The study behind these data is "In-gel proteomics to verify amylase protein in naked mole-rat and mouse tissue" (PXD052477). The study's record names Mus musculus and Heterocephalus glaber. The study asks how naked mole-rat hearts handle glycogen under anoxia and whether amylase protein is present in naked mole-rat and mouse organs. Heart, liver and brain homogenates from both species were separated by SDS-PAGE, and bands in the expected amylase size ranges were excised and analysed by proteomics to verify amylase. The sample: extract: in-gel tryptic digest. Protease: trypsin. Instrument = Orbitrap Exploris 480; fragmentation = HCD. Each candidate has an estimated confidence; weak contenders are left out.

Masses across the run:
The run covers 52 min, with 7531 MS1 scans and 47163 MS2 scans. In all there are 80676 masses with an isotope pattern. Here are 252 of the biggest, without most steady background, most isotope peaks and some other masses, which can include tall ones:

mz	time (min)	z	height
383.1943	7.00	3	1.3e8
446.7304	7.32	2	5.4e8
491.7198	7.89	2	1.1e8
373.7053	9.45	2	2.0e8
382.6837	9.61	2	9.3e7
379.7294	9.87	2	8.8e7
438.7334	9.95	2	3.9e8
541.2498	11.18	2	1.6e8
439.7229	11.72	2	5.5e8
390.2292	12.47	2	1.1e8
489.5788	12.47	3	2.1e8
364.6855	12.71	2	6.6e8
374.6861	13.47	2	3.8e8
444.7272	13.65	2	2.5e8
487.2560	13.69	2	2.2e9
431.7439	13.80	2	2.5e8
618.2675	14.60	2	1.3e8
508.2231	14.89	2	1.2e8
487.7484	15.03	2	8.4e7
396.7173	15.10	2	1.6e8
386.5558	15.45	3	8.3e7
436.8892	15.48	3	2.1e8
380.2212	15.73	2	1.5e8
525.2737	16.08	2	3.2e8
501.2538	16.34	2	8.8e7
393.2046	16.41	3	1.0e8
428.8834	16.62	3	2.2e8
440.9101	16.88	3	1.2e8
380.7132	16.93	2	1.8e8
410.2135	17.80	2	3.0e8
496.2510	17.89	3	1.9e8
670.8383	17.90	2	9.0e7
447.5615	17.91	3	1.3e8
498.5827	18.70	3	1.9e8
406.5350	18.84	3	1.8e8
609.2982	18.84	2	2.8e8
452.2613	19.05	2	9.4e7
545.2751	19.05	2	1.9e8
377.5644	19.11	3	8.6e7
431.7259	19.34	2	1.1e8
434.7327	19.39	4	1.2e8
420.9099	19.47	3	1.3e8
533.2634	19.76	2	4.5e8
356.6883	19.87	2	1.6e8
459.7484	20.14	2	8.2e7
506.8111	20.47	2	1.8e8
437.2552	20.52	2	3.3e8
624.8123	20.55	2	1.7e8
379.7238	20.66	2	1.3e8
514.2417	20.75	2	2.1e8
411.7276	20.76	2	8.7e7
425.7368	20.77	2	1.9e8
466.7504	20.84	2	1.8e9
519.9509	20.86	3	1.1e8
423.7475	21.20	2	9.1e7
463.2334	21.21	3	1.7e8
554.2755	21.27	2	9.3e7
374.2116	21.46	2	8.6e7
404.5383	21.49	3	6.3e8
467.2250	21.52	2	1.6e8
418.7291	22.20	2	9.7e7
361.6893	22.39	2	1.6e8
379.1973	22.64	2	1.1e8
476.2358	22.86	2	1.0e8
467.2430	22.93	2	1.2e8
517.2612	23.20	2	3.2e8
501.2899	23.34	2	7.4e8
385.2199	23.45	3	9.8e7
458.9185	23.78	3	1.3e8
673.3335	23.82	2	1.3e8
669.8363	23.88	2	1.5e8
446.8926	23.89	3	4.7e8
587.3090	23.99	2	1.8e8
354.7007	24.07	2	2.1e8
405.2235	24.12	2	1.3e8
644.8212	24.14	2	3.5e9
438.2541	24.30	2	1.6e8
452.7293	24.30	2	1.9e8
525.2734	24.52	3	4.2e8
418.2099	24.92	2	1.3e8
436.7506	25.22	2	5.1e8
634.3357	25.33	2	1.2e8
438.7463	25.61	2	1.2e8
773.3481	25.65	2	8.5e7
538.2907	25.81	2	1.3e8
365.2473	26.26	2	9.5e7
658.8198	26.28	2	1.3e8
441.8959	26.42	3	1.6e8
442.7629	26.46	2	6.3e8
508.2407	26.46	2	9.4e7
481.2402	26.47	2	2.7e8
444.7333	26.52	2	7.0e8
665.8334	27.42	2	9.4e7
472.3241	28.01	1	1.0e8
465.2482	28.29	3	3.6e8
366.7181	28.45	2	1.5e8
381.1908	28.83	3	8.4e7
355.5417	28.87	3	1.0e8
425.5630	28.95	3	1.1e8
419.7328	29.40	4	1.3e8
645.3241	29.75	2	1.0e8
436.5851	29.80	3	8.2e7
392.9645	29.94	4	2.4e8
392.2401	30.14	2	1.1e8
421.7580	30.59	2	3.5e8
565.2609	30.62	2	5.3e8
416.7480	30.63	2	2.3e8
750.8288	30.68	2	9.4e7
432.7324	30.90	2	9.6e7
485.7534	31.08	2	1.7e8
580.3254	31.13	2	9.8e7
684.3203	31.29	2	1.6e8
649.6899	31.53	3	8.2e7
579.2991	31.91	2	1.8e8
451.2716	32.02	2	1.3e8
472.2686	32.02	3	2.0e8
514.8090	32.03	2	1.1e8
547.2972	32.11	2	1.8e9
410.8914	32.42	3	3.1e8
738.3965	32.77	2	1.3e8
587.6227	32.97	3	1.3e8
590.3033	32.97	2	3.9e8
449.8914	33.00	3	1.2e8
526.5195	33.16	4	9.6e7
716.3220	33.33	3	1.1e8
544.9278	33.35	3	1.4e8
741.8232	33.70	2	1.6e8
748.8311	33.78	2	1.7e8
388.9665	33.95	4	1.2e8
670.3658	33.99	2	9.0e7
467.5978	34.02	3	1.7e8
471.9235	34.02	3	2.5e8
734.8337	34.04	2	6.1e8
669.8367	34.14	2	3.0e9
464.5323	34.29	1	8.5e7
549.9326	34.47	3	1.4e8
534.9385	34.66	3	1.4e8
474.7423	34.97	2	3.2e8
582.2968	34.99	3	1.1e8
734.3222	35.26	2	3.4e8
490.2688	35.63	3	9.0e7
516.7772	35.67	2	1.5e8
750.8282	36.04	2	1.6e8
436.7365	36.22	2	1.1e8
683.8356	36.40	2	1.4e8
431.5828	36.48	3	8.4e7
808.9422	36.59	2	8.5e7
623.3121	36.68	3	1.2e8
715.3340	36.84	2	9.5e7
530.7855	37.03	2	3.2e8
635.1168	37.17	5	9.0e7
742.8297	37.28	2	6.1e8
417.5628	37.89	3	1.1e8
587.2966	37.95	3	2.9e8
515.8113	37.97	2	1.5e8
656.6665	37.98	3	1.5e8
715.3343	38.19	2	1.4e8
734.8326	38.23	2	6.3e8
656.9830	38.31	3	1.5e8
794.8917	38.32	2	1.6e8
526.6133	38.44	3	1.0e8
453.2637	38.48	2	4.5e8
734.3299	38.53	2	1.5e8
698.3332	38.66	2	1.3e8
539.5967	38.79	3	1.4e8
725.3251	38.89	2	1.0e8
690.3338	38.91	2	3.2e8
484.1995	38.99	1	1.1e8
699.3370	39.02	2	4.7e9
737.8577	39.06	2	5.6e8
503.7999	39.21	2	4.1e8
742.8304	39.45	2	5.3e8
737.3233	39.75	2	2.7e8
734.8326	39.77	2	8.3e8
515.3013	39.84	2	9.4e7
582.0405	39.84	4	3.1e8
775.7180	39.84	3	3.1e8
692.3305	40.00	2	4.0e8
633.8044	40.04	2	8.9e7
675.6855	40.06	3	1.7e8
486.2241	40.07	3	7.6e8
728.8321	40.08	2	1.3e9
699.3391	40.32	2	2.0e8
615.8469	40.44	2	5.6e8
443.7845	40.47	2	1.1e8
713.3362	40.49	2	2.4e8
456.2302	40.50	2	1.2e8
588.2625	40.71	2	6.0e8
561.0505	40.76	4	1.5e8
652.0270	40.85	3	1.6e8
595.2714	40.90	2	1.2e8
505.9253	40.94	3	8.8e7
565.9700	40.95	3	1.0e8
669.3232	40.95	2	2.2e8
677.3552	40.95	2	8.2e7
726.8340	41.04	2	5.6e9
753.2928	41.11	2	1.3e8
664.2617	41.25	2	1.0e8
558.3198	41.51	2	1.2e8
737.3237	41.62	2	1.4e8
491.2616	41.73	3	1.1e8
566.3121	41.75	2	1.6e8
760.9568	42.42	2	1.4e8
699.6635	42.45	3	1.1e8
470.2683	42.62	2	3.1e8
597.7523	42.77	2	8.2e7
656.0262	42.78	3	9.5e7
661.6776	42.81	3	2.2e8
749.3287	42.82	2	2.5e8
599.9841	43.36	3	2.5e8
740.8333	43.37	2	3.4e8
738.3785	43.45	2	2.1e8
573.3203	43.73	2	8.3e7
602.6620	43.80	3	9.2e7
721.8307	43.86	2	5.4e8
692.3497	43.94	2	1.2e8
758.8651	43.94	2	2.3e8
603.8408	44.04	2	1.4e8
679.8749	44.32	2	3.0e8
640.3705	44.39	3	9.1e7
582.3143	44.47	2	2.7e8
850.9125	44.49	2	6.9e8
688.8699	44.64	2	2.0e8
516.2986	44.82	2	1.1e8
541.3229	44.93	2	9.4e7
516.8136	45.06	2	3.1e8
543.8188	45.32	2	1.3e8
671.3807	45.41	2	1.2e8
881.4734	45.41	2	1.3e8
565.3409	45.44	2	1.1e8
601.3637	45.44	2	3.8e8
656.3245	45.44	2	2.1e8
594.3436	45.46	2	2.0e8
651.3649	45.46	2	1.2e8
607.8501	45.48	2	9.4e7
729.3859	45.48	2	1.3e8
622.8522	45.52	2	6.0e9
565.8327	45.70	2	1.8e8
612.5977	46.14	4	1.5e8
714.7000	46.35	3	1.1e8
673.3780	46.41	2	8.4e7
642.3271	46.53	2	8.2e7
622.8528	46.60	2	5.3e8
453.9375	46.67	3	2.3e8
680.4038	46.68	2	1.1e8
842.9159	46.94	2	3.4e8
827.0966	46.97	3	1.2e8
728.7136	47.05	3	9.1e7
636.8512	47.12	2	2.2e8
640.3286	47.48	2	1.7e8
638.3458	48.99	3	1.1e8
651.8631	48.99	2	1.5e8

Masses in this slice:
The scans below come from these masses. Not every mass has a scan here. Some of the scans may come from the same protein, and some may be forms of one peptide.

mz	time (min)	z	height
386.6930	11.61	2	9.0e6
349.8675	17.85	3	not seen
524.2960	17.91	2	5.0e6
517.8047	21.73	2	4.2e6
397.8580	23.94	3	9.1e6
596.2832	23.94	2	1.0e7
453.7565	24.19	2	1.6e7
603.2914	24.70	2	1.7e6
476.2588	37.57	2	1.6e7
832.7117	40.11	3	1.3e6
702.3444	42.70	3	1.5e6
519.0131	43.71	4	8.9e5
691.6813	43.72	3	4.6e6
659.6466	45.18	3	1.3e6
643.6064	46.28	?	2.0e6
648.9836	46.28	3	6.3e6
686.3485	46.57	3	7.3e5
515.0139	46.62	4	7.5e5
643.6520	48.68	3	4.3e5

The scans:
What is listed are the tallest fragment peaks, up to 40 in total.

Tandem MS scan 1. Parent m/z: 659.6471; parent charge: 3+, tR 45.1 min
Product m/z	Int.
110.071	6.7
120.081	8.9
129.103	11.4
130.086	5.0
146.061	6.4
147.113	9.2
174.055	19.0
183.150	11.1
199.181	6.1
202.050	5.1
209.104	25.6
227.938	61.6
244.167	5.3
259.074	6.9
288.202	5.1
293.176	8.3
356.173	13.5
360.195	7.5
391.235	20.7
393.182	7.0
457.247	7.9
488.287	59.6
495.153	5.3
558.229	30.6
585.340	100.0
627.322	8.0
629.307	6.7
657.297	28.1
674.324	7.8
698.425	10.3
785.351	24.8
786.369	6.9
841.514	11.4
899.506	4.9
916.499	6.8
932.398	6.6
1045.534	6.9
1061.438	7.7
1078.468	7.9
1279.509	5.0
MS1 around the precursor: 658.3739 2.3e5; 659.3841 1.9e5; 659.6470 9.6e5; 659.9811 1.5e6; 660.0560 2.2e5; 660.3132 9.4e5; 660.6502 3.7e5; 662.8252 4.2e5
Sequence: AHFSDVQM(+15.99)EW(+31.99)LPPPFK (prob. 90%)
What each peak is: 585.340 y5; 488.287 y4; 558.229 b5; 657.297 b6; 209.104 b2; 785.351 b7; 391.235 y3; 356.173 b3; 129.103 y1-H2O; 698.425 y6; 147.113 y1; 120.081 immonium F; 293.176 y5^2; 1061.438 b9; 393.182 b7^2; 1045.534 y8; 916.499 y7; 110.071 immonium H; 629.307 a6; 932.398 b8; 495.153 int. M(+15.99)EW(+31.99); 130.086 y1-NH3; 1279.509 b10

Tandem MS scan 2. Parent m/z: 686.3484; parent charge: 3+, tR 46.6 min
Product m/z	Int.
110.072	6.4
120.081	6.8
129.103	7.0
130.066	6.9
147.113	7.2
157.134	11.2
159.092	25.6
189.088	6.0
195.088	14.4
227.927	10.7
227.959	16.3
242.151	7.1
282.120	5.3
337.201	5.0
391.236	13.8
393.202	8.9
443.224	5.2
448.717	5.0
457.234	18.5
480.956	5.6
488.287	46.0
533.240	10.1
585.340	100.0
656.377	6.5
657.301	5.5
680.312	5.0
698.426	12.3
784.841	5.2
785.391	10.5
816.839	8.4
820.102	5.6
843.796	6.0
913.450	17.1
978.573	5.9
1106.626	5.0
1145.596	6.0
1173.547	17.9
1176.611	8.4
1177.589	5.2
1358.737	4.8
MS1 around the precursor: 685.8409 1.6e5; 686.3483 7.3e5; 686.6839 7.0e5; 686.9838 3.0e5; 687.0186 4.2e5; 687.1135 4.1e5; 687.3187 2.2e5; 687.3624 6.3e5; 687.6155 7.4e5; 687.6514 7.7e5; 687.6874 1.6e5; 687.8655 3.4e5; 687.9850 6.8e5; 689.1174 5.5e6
Against scan 1, the neutral mass is about 80.10 Da heavier. Recurring here: that scan's y1, y3, y4, y5 and y6.
Sequence: KAHFSDVQMEWLPPPFK (prob. 99%)
What each peak is: 585.340 y5; 488.287 y4; 159.092 immonium W; 457.234 b8^2; 1173.547 b10; 913.450 b8; 391.236 y3; 698.426 y6; 785.391 b7; 393.202 b7^2; 147.113 y1; 129.103 y1-H2O; 120.081 immonium F; 110.072 immonium H; 448.717 b8-NH3^2; 680.312 b11^2; 337.201 b3

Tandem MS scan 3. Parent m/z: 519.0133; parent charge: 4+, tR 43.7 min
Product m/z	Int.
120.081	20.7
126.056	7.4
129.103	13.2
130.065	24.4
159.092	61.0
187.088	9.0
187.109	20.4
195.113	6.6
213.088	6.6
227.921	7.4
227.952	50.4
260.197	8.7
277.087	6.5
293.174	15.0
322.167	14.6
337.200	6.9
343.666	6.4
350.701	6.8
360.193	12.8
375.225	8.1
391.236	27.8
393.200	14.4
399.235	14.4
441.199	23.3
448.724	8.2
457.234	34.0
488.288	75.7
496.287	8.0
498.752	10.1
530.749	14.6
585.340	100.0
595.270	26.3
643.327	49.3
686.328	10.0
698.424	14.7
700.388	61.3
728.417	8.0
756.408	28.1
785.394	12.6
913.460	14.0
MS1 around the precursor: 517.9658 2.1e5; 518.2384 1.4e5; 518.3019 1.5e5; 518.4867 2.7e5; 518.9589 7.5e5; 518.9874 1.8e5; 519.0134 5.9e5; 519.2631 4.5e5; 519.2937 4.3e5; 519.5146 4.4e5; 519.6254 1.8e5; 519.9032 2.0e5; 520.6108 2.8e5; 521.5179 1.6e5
Relative to scan 2, this peptide measures about 16.00 Da heavier. The peaks in common include scan 2's b7, b7^2, b8, b8^2, y3, y4, y5 and y6.
Sequence: KAHFSDVQM(+15.99)EWLPPPFK (prob. 99%)
What each peak is: 585.340 y5; 488.288 y4; 159.092 immonium W; 457.234 b8^2; 391.236 y3; 595.270 b10^2; 120.081 immonium F; 293.174 y5^2; 698.424 y6; 530.749 b9^2; 393.200 b7^2; 913.460 b8; 129.103 y1-H2O; 785.394 b7; 686.328 b6; 448.724 b8-NH3^2; 337.200 b3; 195.113 int. PP; 277.087 int. M(+15.99)E; 343.666 b6^2

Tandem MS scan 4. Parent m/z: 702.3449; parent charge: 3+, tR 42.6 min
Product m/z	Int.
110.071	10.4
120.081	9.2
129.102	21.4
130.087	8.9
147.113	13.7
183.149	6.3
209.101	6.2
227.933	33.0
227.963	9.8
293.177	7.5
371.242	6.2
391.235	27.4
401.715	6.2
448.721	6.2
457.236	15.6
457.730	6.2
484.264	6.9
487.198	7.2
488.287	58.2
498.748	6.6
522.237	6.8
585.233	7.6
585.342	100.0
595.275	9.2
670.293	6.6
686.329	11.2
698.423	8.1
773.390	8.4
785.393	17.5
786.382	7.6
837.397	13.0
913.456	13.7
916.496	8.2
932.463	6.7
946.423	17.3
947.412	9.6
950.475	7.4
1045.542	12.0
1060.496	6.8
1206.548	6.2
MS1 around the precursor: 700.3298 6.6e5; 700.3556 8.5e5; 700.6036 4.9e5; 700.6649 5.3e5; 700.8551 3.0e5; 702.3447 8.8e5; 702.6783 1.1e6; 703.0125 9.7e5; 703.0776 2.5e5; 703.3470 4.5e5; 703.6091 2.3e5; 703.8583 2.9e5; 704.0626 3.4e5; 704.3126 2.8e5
Against scan 3, the neutral mass is about 31.99 Da heavier. The peaks in common include scan 3's b8, b8^2, b10^2, y3, y4, y5, y5^2 and y6.
Sequence: KAHFSDVQM(+15.99)EW(+31.99)LPPPFK (prob. 90%)
What each peak is: 585.342 y5; 488.287 y4; 391.235 y3; 129.102 y1-H2O; 785.393 b7; 457.236 b8^2; 913.456 b8; 147.113 y1; 1045.542 y8; 686.329 b6; 110.071 immonium H; 595.275 b10^2; 120.081 immonium F; 130.087 y1-NH3; 916.496 y7; 698.423 y6; 293.177 y5^2; 487.198 int. HFSD; 484.264 b4; 1060.496 b9; 522.237 b9-NH3^2; 448.721 b8-NH3^2

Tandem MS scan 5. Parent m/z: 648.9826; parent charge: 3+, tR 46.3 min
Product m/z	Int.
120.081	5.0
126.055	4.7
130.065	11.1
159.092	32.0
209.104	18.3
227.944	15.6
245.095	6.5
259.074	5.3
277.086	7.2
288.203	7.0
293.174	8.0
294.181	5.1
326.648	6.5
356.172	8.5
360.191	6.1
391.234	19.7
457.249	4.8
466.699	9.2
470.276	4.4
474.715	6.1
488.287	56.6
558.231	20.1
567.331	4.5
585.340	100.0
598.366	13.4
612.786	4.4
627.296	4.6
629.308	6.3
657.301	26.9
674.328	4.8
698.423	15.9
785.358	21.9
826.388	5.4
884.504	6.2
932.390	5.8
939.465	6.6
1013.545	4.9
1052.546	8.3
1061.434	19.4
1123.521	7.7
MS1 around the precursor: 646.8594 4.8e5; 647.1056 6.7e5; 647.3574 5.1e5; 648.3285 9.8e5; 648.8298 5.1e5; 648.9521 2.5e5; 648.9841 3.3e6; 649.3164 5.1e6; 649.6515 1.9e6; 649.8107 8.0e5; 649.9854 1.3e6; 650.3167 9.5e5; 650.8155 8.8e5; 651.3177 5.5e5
Relative to scan 1, the neutral mass is about 31.99 Da lighter. The peaks in common include that scan's b7, b8, b9, y3, y4, y5, y5^2 and y6. Moved by the same mass: scan 1's y7 to 884.504, y8 to 1013.545.
Sequence: AHFSDVQM(+15.99)EWLPPPFK (prob. 99%)
What each peak is: 585.340 y5; 488.287 y4; 159.092 immonium W; 657.301 b6; 785.358 b7; 558.231 b5; 391.234 y3; 1061.434 b9; 209.104 b2; 698.423 y6; 466.699 b8^2; 356.172 b3; 293.174 y5^2; 277.086 int. M(+15.99)E; 629.308 a6; 884.504 y7; 932.390 b8; 826.388 b14^2; 259.074 int. M(+15.99)E-H2O; 294.181 y2; 120.081 immonium F; 1013.545 y8; 470.276 y4-H2O

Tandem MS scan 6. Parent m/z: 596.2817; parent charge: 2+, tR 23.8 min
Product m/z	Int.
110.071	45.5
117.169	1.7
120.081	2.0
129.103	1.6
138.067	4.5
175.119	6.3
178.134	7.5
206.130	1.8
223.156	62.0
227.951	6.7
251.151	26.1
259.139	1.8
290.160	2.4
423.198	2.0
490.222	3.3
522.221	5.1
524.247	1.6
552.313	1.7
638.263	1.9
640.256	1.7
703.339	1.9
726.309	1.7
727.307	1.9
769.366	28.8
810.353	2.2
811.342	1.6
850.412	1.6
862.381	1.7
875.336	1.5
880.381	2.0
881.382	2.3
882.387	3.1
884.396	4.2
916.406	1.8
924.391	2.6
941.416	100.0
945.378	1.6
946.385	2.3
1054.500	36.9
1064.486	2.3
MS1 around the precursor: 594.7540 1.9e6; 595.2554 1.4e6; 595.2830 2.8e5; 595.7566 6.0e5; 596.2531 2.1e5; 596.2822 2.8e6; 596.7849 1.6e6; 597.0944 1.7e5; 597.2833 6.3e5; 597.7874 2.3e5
Sequence: HIGDGC(+57.02)YLTR (prob. 99%)
What each peak is: 941.416 y8; 223.156 a2; 110.071 immonium H; 1054.500 y9; 769.366 y6; 251.151 b2; 175.119 y1; 884.396 y7; 924.391 y8-NH3; 290.160 b3-H2O; 423.198 b4; 259.139 y2-NH3; 916.406 b8; 552.313 y4; 640.256 b6

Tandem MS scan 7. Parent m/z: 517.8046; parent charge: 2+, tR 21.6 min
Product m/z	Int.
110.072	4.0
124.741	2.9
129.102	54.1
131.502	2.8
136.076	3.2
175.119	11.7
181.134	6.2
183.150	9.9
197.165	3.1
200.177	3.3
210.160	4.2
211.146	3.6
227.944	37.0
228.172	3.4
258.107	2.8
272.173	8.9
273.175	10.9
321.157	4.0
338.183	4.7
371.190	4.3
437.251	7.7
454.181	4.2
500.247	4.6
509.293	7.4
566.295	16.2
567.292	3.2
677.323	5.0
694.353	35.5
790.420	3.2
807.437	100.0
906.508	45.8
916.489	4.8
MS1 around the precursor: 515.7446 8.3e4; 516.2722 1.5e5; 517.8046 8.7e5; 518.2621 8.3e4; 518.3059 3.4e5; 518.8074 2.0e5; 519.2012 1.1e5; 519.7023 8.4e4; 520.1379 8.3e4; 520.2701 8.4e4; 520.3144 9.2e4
Sequence: KVLQEVYR (prob. 99%)
What each peak is: 807.437 y6; 906.508 y7; 694.353 y5; 566.295 y4; 175.119 y1; 437.251 y3; 509.293 precursor-NH3^2; 677.323 y5-NH3; 338.183 y2; 210.160 b2-H2O; 321.157 y2-NH3; 211.146 b2-NH3; 228.172 b2; 200.177 a2; 136.076 immonium Y; 258.107 int. QE

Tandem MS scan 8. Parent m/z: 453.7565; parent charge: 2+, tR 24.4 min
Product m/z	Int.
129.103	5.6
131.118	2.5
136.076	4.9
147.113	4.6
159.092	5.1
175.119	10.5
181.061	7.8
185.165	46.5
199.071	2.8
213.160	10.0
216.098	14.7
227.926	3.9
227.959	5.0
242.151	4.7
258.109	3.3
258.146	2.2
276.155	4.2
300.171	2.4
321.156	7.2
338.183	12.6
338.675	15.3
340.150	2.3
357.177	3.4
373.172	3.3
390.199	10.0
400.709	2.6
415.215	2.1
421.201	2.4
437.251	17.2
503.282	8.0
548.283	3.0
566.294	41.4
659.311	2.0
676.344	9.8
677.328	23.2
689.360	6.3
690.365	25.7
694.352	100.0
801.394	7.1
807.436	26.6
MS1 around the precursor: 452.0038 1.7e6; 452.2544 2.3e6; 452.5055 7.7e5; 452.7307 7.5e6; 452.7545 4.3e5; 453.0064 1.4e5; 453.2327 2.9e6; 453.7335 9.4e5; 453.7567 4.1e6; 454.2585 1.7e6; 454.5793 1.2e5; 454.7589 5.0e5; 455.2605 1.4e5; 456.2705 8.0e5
Compared with scan 7, the neutral mass is about 128.10 Da lighter. Shared peaks include scan 7's y1, y2, y3, y4, y5 and y6.
Sequence: VLQEVYR (prob. 99%)
What each peak is: 694.352 y5; 185.165 a2; 566.294 y4; 807.436 y6; 677.328 y5-NH3; 437.251 y3; 338.675 y5-H2O^2; 338.183 y2; 175.119 y1; 213.160 b2; 676.344 y5-H2O; 321.156 y2-NH3; 136.076 immonium Y; 242.151 int. LQ; 357.177 int. QEV; 258.109 int. QE; 548.283 y4-H2O

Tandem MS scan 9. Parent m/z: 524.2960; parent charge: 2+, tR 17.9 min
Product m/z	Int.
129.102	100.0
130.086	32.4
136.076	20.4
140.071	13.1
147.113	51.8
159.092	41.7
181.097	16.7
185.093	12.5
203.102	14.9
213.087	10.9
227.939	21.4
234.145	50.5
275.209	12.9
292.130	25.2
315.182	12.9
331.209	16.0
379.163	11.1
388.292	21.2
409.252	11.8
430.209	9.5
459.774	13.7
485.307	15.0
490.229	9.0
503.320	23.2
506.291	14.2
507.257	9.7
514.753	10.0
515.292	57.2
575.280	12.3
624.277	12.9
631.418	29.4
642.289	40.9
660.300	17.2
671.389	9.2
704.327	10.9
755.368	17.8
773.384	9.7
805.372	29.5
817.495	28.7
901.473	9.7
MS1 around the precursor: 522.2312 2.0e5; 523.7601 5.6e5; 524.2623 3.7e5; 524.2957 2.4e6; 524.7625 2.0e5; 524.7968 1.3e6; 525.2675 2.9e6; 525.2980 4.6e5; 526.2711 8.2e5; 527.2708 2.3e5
Sequence: ETWKDLKK (prob. 99%)
What each peak is: 129.102 y1-H2O; 515.292 precursor-H2O^2; 147.113 y1; 159.092 immonium W; 642.289 b5-H2O; 130.086 y1-NH3; 631.418 y5; 817.495 y6; 503.320 y4; 388.292 y3; 755.368 b6-H2O; 660.300 b5; 485.307 y4-H2O; 203.102 a2; 459.774 y7^2; 315.182 int. WK; 275.209 y2; 409.252 y6^2; 213.087 b2-H2O; 901.473 b7; 773.384 b6; 430.209 int. WKD

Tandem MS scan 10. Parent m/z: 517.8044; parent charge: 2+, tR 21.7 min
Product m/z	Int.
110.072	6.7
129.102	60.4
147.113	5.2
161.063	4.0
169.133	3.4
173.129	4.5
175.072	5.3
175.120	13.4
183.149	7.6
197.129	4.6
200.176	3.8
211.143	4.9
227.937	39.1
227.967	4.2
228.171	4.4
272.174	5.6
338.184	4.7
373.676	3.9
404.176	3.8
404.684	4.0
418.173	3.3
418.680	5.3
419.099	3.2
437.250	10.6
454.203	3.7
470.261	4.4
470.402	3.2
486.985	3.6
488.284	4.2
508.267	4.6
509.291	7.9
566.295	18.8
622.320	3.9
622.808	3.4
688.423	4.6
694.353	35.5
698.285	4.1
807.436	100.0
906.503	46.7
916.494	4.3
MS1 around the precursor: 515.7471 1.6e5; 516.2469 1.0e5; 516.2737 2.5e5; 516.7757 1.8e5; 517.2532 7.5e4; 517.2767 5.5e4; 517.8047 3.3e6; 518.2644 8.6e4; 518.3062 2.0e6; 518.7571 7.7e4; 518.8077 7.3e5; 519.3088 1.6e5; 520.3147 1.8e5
Same precursor as scan 7 and at about the same time. Recurring here: scan 7's b2, y1, y2, y3, y4, y5, y6 and y7.
Sequence: KVLQEVYR (prob. 99%)
What each peak is: 807.436 y6; 906.503 y7; 694.353 y5; 566.295 y4; 175.120 y1; 437.250 y3; 509.291 precursor-NH3^2; 211.143 b2-NH3; 338.184 y2; 228.171 b2; 470.261 int. VLQE; 200.176 a2

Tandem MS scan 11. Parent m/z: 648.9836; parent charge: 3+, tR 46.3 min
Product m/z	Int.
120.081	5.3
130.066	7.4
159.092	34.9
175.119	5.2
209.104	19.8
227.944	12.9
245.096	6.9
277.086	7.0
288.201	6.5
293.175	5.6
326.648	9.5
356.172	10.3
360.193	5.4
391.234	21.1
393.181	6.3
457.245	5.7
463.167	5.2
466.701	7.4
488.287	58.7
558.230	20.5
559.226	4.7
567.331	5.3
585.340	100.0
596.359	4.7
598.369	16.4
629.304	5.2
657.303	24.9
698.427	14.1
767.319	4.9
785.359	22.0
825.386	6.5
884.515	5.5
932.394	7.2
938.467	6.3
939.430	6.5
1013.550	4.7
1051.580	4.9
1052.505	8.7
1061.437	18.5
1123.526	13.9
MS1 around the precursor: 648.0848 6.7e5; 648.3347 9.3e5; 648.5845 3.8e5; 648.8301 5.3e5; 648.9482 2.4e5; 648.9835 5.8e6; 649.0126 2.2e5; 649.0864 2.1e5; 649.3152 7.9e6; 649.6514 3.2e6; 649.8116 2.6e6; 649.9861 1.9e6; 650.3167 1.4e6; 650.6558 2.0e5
Same precursor as scan 5 and at about the same time. Recurring here: scan 5's b8^2, b9, y3, y4, y5, y5^2, y6 and y8.
Sequence: AHFSDVQM(+15.99)EWLPPPFK (prob. 99%)
What each peak is: 585.340 y5; 488.287 y4; 159.092 immonium W; 657.303 b6; 785.359 b7; 391.234 y3; 558.230 b5; 209.104 b2; 1061.437 b9; 698.427 y6; 356.172 b3; 466.701 b8^2; 932.394 b8; 277.086 int. M(+15.99)E; 393.181 b7^2; 293.175 y5^2; 120.081 immonium F; 629.304 a6; 463.167 int. M(+15.99)EW; 1013.550 y8

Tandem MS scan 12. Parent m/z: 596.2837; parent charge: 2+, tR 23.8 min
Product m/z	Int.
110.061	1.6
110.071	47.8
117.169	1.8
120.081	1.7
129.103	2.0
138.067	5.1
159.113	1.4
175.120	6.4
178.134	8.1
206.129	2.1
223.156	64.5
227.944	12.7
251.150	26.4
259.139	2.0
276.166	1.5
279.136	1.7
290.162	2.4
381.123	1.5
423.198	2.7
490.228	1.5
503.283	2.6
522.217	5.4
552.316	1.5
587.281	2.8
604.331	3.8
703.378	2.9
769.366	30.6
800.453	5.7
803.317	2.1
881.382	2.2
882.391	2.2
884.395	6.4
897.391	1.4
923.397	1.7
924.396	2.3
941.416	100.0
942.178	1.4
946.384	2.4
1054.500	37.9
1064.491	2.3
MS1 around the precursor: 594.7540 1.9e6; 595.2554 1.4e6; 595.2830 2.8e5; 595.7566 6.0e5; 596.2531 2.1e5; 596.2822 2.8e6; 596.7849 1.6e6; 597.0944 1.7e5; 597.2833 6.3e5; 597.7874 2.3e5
Same precursor as scan 6 and at about the same time. Shared peaks include scan 6's b2, b4, y1, y4, y6, y7, y8 and y9.
Sequence: HIGDGC(+57.02)YLTR (prob. 99%)
What each peak is: 941.416 y8; 223.156 a2; 110.071 immonium H; 1054.500 y9; 769.366 y6; 251.150 b2; 884.395 y7; 175.120 y1; 587.281 precursor-H2O^2; 423.198 b4; 290.162 b3-H2O; 924.396 y8-NH3; 803.317 b7; 259.139 y2-NH3; 923.397 y8-H2O; 552.316 y4; 381.123 int. GC(+57.02)Y; 276.166 y2

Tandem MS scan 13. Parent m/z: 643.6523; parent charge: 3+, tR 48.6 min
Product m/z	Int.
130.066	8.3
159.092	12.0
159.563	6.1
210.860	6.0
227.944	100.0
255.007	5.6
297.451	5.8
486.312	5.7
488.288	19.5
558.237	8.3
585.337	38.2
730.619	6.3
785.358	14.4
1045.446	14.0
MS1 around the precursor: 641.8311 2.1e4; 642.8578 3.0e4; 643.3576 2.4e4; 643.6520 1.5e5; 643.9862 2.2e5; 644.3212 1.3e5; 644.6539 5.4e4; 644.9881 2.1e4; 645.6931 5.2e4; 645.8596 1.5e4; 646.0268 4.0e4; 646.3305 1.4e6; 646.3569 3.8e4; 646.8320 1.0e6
Relative to scan 5, the neutral mass is about 15.99 Da lighter. Recurring here: that scan's b5, b7, y4 and y5. Shifted by that mass: scan 5's b9 to 1045.446.
Sequence: AHFSDVQMEWLPPPFK (prob. 90%)
What each peak is: 585.337 y5; 488.288 y4; 785.358 b7; 1045.446 b9; 159.092 immonium W; 558.237 b5

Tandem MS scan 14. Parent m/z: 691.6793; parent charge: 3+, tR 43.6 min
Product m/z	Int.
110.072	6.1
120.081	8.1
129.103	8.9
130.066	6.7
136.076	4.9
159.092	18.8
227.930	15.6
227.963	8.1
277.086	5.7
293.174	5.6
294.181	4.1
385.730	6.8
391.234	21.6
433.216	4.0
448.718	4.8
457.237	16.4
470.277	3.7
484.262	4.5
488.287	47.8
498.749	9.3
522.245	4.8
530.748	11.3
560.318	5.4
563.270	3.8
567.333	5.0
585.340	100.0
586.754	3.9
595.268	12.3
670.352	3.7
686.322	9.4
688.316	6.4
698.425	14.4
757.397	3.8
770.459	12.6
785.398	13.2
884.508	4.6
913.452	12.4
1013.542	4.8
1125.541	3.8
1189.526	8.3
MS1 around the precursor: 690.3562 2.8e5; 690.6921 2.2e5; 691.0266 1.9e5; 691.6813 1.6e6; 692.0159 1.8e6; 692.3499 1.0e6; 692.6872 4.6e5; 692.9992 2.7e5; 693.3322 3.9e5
The same neutral mass as scan 3, at another charge and at about the same time. The peaks in common include scan 3's b8^2, b9^2, b10^2, y3, y4, y5, y5^2 and y6.
Sequence: KAHFSDVQM(+15.99)EWLPPPFK (prob. 99%)
What each peak is: 585.340 y5; 488.287 y4; 391.234 y3; 159.092 immonium W; 457.237 b8^2; 698.425 y6; 785.398 b7; 913.452 b8; 595.268 b10^2; 530.748 b9^2; 686.322 b6; 129.103 y1-H2O; 1189.526 b10; 120.081 immonium F; 688.316 b11^2; 110.072 immonium H; 277.086 int. M(+15.99)E; 293.174 y5^2; 448.718 b8-NH3^2; 1013.542 y8; 884.508 y7; 484.262 b4; 294.181 y2; 586.754 b10-NH3^2; 757.397 a7; 470.277 y4-H2O; 670.352 precursor-CH4SO^3

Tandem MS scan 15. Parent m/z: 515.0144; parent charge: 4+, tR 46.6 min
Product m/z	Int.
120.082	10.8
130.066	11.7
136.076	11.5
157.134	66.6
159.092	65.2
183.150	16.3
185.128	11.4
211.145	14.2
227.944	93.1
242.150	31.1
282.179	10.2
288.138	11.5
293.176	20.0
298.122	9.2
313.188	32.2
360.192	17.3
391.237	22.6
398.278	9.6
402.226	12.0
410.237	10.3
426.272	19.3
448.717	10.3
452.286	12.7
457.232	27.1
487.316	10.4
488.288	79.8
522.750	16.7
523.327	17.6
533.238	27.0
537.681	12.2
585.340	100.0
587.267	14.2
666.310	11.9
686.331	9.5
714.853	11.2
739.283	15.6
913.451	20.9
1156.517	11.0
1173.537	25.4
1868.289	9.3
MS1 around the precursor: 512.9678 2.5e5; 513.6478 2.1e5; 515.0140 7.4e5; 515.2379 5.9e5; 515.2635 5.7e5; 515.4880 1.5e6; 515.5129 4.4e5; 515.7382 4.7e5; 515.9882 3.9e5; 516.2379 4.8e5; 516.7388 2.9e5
Same neutral mass as scan 2, at another charge and at about the same time. Recurring here: scan 2's b8, b8^2, b10, y3, y4 and y5.
Sequence: KAHFSDVQMEWLPPPFK (prob. 90%)
What each peak is: 585.340 y5; 488.288 y4; 159.092 immonium W; 457.232 b8^2; 1173.537 b10; 391.237 y3; 913.451 b8; 293.176 y5^2; 522.750 b9^2; 183.150 int. LP-CO; 587.267 b10^2; 211.145 int. LP; 1156.517 b10-NH3; 120.082 immonium F; 448.717 b8-NH3^2; 686.331 b6

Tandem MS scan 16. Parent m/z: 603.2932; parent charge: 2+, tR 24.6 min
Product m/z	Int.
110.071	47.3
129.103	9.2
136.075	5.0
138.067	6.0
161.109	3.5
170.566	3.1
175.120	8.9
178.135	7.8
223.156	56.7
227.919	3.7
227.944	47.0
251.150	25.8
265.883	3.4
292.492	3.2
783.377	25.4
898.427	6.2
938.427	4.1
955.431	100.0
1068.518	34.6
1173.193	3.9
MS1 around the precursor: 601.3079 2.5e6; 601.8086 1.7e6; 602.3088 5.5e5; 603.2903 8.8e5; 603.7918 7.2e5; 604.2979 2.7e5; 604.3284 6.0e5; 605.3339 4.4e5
Sequence: HIGDGC(+71.04)YLTR (prob. 35%)
What each peak is: 955.431 y8; 223.156 a2; 110.071 immonium H; 1068.518 y9; 251.150 b2; 783.377 y6; 175.120 y1; 136.075 immonium Y

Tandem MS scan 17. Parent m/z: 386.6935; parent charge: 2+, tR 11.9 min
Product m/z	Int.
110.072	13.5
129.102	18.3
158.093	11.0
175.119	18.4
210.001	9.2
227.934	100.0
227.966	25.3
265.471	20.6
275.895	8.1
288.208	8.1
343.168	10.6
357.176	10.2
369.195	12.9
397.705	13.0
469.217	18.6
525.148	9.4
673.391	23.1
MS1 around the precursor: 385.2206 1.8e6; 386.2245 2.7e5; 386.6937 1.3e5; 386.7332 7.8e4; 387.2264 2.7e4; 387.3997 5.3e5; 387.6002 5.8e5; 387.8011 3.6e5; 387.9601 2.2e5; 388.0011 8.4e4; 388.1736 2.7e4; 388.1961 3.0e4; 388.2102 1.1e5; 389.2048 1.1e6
Sequence: no confident match

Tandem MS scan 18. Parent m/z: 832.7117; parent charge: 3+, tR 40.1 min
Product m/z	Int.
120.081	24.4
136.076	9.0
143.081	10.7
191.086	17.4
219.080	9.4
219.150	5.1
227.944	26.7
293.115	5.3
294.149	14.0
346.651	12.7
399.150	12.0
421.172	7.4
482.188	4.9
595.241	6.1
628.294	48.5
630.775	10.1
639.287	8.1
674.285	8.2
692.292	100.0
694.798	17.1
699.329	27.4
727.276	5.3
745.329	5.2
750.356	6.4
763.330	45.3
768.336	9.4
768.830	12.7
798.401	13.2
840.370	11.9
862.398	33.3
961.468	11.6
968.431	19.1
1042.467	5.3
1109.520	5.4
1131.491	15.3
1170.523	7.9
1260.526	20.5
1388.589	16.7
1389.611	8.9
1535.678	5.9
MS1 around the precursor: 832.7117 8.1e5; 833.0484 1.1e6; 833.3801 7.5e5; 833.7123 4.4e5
Sequence: SMAENGHLQYEQFVVAPGEDM(+15.99)K (prob. 99%)
What each peak is: 692.292 y6; 628.294 y6-CH4SO; 763.330 y7; 862.398 y8; 699.329 y7-CH4SO; 120.081 immonium F; 1260.526 b11; 968.431 b9; 191.086 a2; 694.798 b12^2; 1388.589 b12; 1131.491 b10; 294.149 y2; 798.401 y8-CH4SO; 346.651 y6^2; 399.150 int. PGED; 840.370 b8; 961.468 y9; 630.775 b11^2; 219.080 b2; 768.336 b13^2; 136.076 immonium Y; 674.285 y6-H2O; 421.172 int. QYE; 595.241 y5; 1535.678 b13; 293.115 int. YE; 727.276 b7; 745.329 y7-H2O

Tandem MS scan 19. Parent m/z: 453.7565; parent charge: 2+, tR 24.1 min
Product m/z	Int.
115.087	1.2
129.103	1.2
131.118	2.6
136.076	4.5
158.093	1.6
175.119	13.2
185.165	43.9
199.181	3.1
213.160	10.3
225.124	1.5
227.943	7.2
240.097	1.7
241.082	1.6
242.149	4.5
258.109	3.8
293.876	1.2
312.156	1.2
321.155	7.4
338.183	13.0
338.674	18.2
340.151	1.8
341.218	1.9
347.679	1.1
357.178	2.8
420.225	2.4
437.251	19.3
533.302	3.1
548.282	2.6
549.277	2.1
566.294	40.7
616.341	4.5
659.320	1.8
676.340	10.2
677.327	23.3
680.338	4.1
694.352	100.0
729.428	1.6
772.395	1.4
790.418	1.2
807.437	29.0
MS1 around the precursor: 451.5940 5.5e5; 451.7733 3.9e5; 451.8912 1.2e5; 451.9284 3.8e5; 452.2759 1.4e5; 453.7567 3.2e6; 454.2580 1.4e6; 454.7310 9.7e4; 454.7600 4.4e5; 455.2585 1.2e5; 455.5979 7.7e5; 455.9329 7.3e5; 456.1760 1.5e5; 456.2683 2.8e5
Same precursor as scan 8 and at about the same time. Shared peaks include scan 8's b2, y1, y2, y3, y4, y5 and y6.
Sequence: VLQEVYR (prob. 99%)
What each peak is: 694.352 y5; 185.165 a2; 566.294 y4; 807.437 y6; 677.327 y5-NH3; 437.251 y3; 338.674 y5-H2O^2; 175.119 y1; 338.183 y2; 213.160 b2; 676.340 y5-H2O; 321.155 y2-NH3; 242.149 int. LQ; 136.076 immonium Y; 258.109 int. QE; 357.178 int. QEV; 548.282 y4-H2O; 420.225 y3-NH3; 341.218 b3; 240.097 int. QE-H2O; 158.093 y1-NH3; 347.679 y5^2

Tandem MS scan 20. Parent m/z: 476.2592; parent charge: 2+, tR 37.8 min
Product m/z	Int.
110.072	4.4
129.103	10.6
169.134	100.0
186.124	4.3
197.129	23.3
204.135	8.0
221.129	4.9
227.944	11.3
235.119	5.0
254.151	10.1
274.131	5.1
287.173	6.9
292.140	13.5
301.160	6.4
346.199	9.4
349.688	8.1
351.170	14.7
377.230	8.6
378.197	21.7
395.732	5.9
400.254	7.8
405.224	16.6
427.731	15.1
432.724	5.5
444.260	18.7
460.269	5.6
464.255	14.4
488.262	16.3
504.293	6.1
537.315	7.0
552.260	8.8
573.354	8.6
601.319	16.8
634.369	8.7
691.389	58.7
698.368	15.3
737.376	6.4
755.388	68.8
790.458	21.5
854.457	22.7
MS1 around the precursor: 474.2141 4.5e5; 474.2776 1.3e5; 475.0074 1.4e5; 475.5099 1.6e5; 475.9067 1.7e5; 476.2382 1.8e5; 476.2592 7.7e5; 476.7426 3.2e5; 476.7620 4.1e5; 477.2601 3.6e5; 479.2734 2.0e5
Sequence: PVGPHIM(+15.99)GK (prob. 99%)
What each peak is: 169.134 a2; 755.388 y7; 691.389 y7-CH4SO; 197.129 b2; 854.457 y8; 378.197 y7^2; 790.458 y8-CH4SO; 444.260 precursor-CH4SO^2; 601.319 y5; 405.224 int. GPHI; 488.262 b5; 698.368 y6; 427.731 y8^2; 351.170 y3; 464.255 y4; 292.140 int. GPH; 129.103 y1-H2O; 254.151 b3; 346.199 y7-CH4SO^2; 552.260 int. PHIM(+15.99)G; 634.369 y6-CH4SO; 349.688 y6^2; 204.135 y2; 400.254 y4-CH4SO; 537.315 y5-CH4SO; 287.173 y3-CH4SO; 301.160 y5^2; 395.732 y8-CH4SO^2; 460.269 a5; 235.119 int. PH; 110.072 immonium H; 186.124 y2-H2O

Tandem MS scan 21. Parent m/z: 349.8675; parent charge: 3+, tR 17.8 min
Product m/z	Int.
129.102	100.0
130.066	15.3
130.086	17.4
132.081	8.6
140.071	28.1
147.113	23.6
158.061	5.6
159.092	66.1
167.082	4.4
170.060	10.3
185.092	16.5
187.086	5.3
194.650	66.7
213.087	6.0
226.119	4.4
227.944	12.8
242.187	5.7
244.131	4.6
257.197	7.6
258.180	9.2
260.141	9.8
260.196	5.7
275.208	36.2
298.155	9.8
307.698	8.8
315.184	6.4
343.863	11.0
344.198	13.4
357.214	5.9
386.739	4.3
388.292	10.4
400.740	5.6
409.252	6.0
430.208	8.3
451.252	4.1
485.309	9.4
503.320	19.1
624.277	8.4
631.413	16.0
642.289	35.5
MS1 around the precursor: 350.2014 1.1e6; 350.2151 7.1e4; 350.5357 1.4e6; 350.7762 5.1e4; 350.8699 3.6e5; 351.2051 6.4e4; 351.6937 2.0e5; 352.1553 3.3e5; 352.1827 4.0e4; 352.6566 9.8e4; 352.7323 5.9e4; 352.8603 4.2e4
The same neutral mass as scan 9, in a different charge state and at about the same time. Recurring here: that scan's y1, y2, y3, y4, y5 and y6^2.
Sequence: ETWKDLKK (prob. 99%)
What each peak is: 129.102 y1-H2O; 194.650 y3^2; 159.092 immonium W; 275.208 y2; 642.289 b5-H2O; 147.113 y1; 503.320 y4; 130.086 y1-NH3; 631.413 y5; 344.198 precursor-H2O^3 M+1; 343.863 precursor-H2O^3; 388.292 y3; 485.309 y4-H2O; 258.180 y2-NH3; 307.698 y5-NH3^2; 430.208 int. WKD; 257.197 y2-H2O; 315.184 int. WK; 213.087 b2-H2O; 409.252 y6^2; 357.214 int. KDL; 242.187 int. LK; 400.740 y6-NH3^2; 244.131 int. KD

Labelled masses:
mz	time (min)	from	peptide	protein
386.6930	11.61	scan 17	not assigned	-
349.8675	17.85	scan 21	ETWKDLKK	METTL7B
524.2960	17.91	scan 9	ETWKDLKK	METTL7B
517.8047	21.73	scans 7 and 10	KVLQEVYR	METTL7B
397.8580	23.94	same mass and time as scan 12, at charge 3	HIGDGC(+57.02)YLTR	METTL7B
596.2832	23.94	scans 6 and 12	HIGDGC(+57.02)YLTR	METTL7B
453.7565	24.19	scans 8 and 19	VLQEVYR	METTL7B (or a close relative)
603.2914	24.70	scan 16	HIGDGC(+71.04)YLTR (only a guess)	METTL7B, if the peptide is right
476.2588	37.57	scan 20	PVGPHIM(+15.99)GK	METTL7B
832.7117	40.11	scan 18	SMAENGHLQYEQFVVAPGEDM(+15.99)K	METTL7B
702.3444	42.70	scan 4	KAHFSDVQM(+15.99)EW(+31.99)LPPPFK	METTL7B
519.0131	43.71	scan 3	KAHFSDVQM(+15.99)EWLPPPFK	METTL7B
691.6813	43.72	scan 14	KAHFSDVQM(+15.99)EWLPPPFK	METTL7B
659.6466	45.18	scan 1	AHFSDVQM(+15.99)EW(+31.99)LPPPFK	METTL7B
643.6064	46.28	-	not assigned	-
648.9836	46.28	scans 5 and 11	AHFSDVQM(+15.99)EWLPPPFK	METTL7B
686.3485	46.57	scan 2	KAHFSDVQMEWLPPPFK	METTL7B
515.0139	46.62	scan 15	KAHFSDVQMEWLPPPFK	METTL7B
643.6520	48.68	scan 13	AHFSDVQMEWLPPPFK	METTL7B

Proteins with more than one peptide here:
- Scans 1, 2, 3, 4, 5, 6, 7, 8, 9, 10, 11, 12, 13, 14, 15, 18, 19, 20 and 21: 8 peptides of Methyltransferase-like protein 7B (METTL7B, A0A0P6JT50, Heterocephalus glaber). These scans cover residues 110-131, 155-162, 197-230 and 233-241 of its 244 residues. 1 of the peptides could also come from a close relative. Scan 16 may belong here too.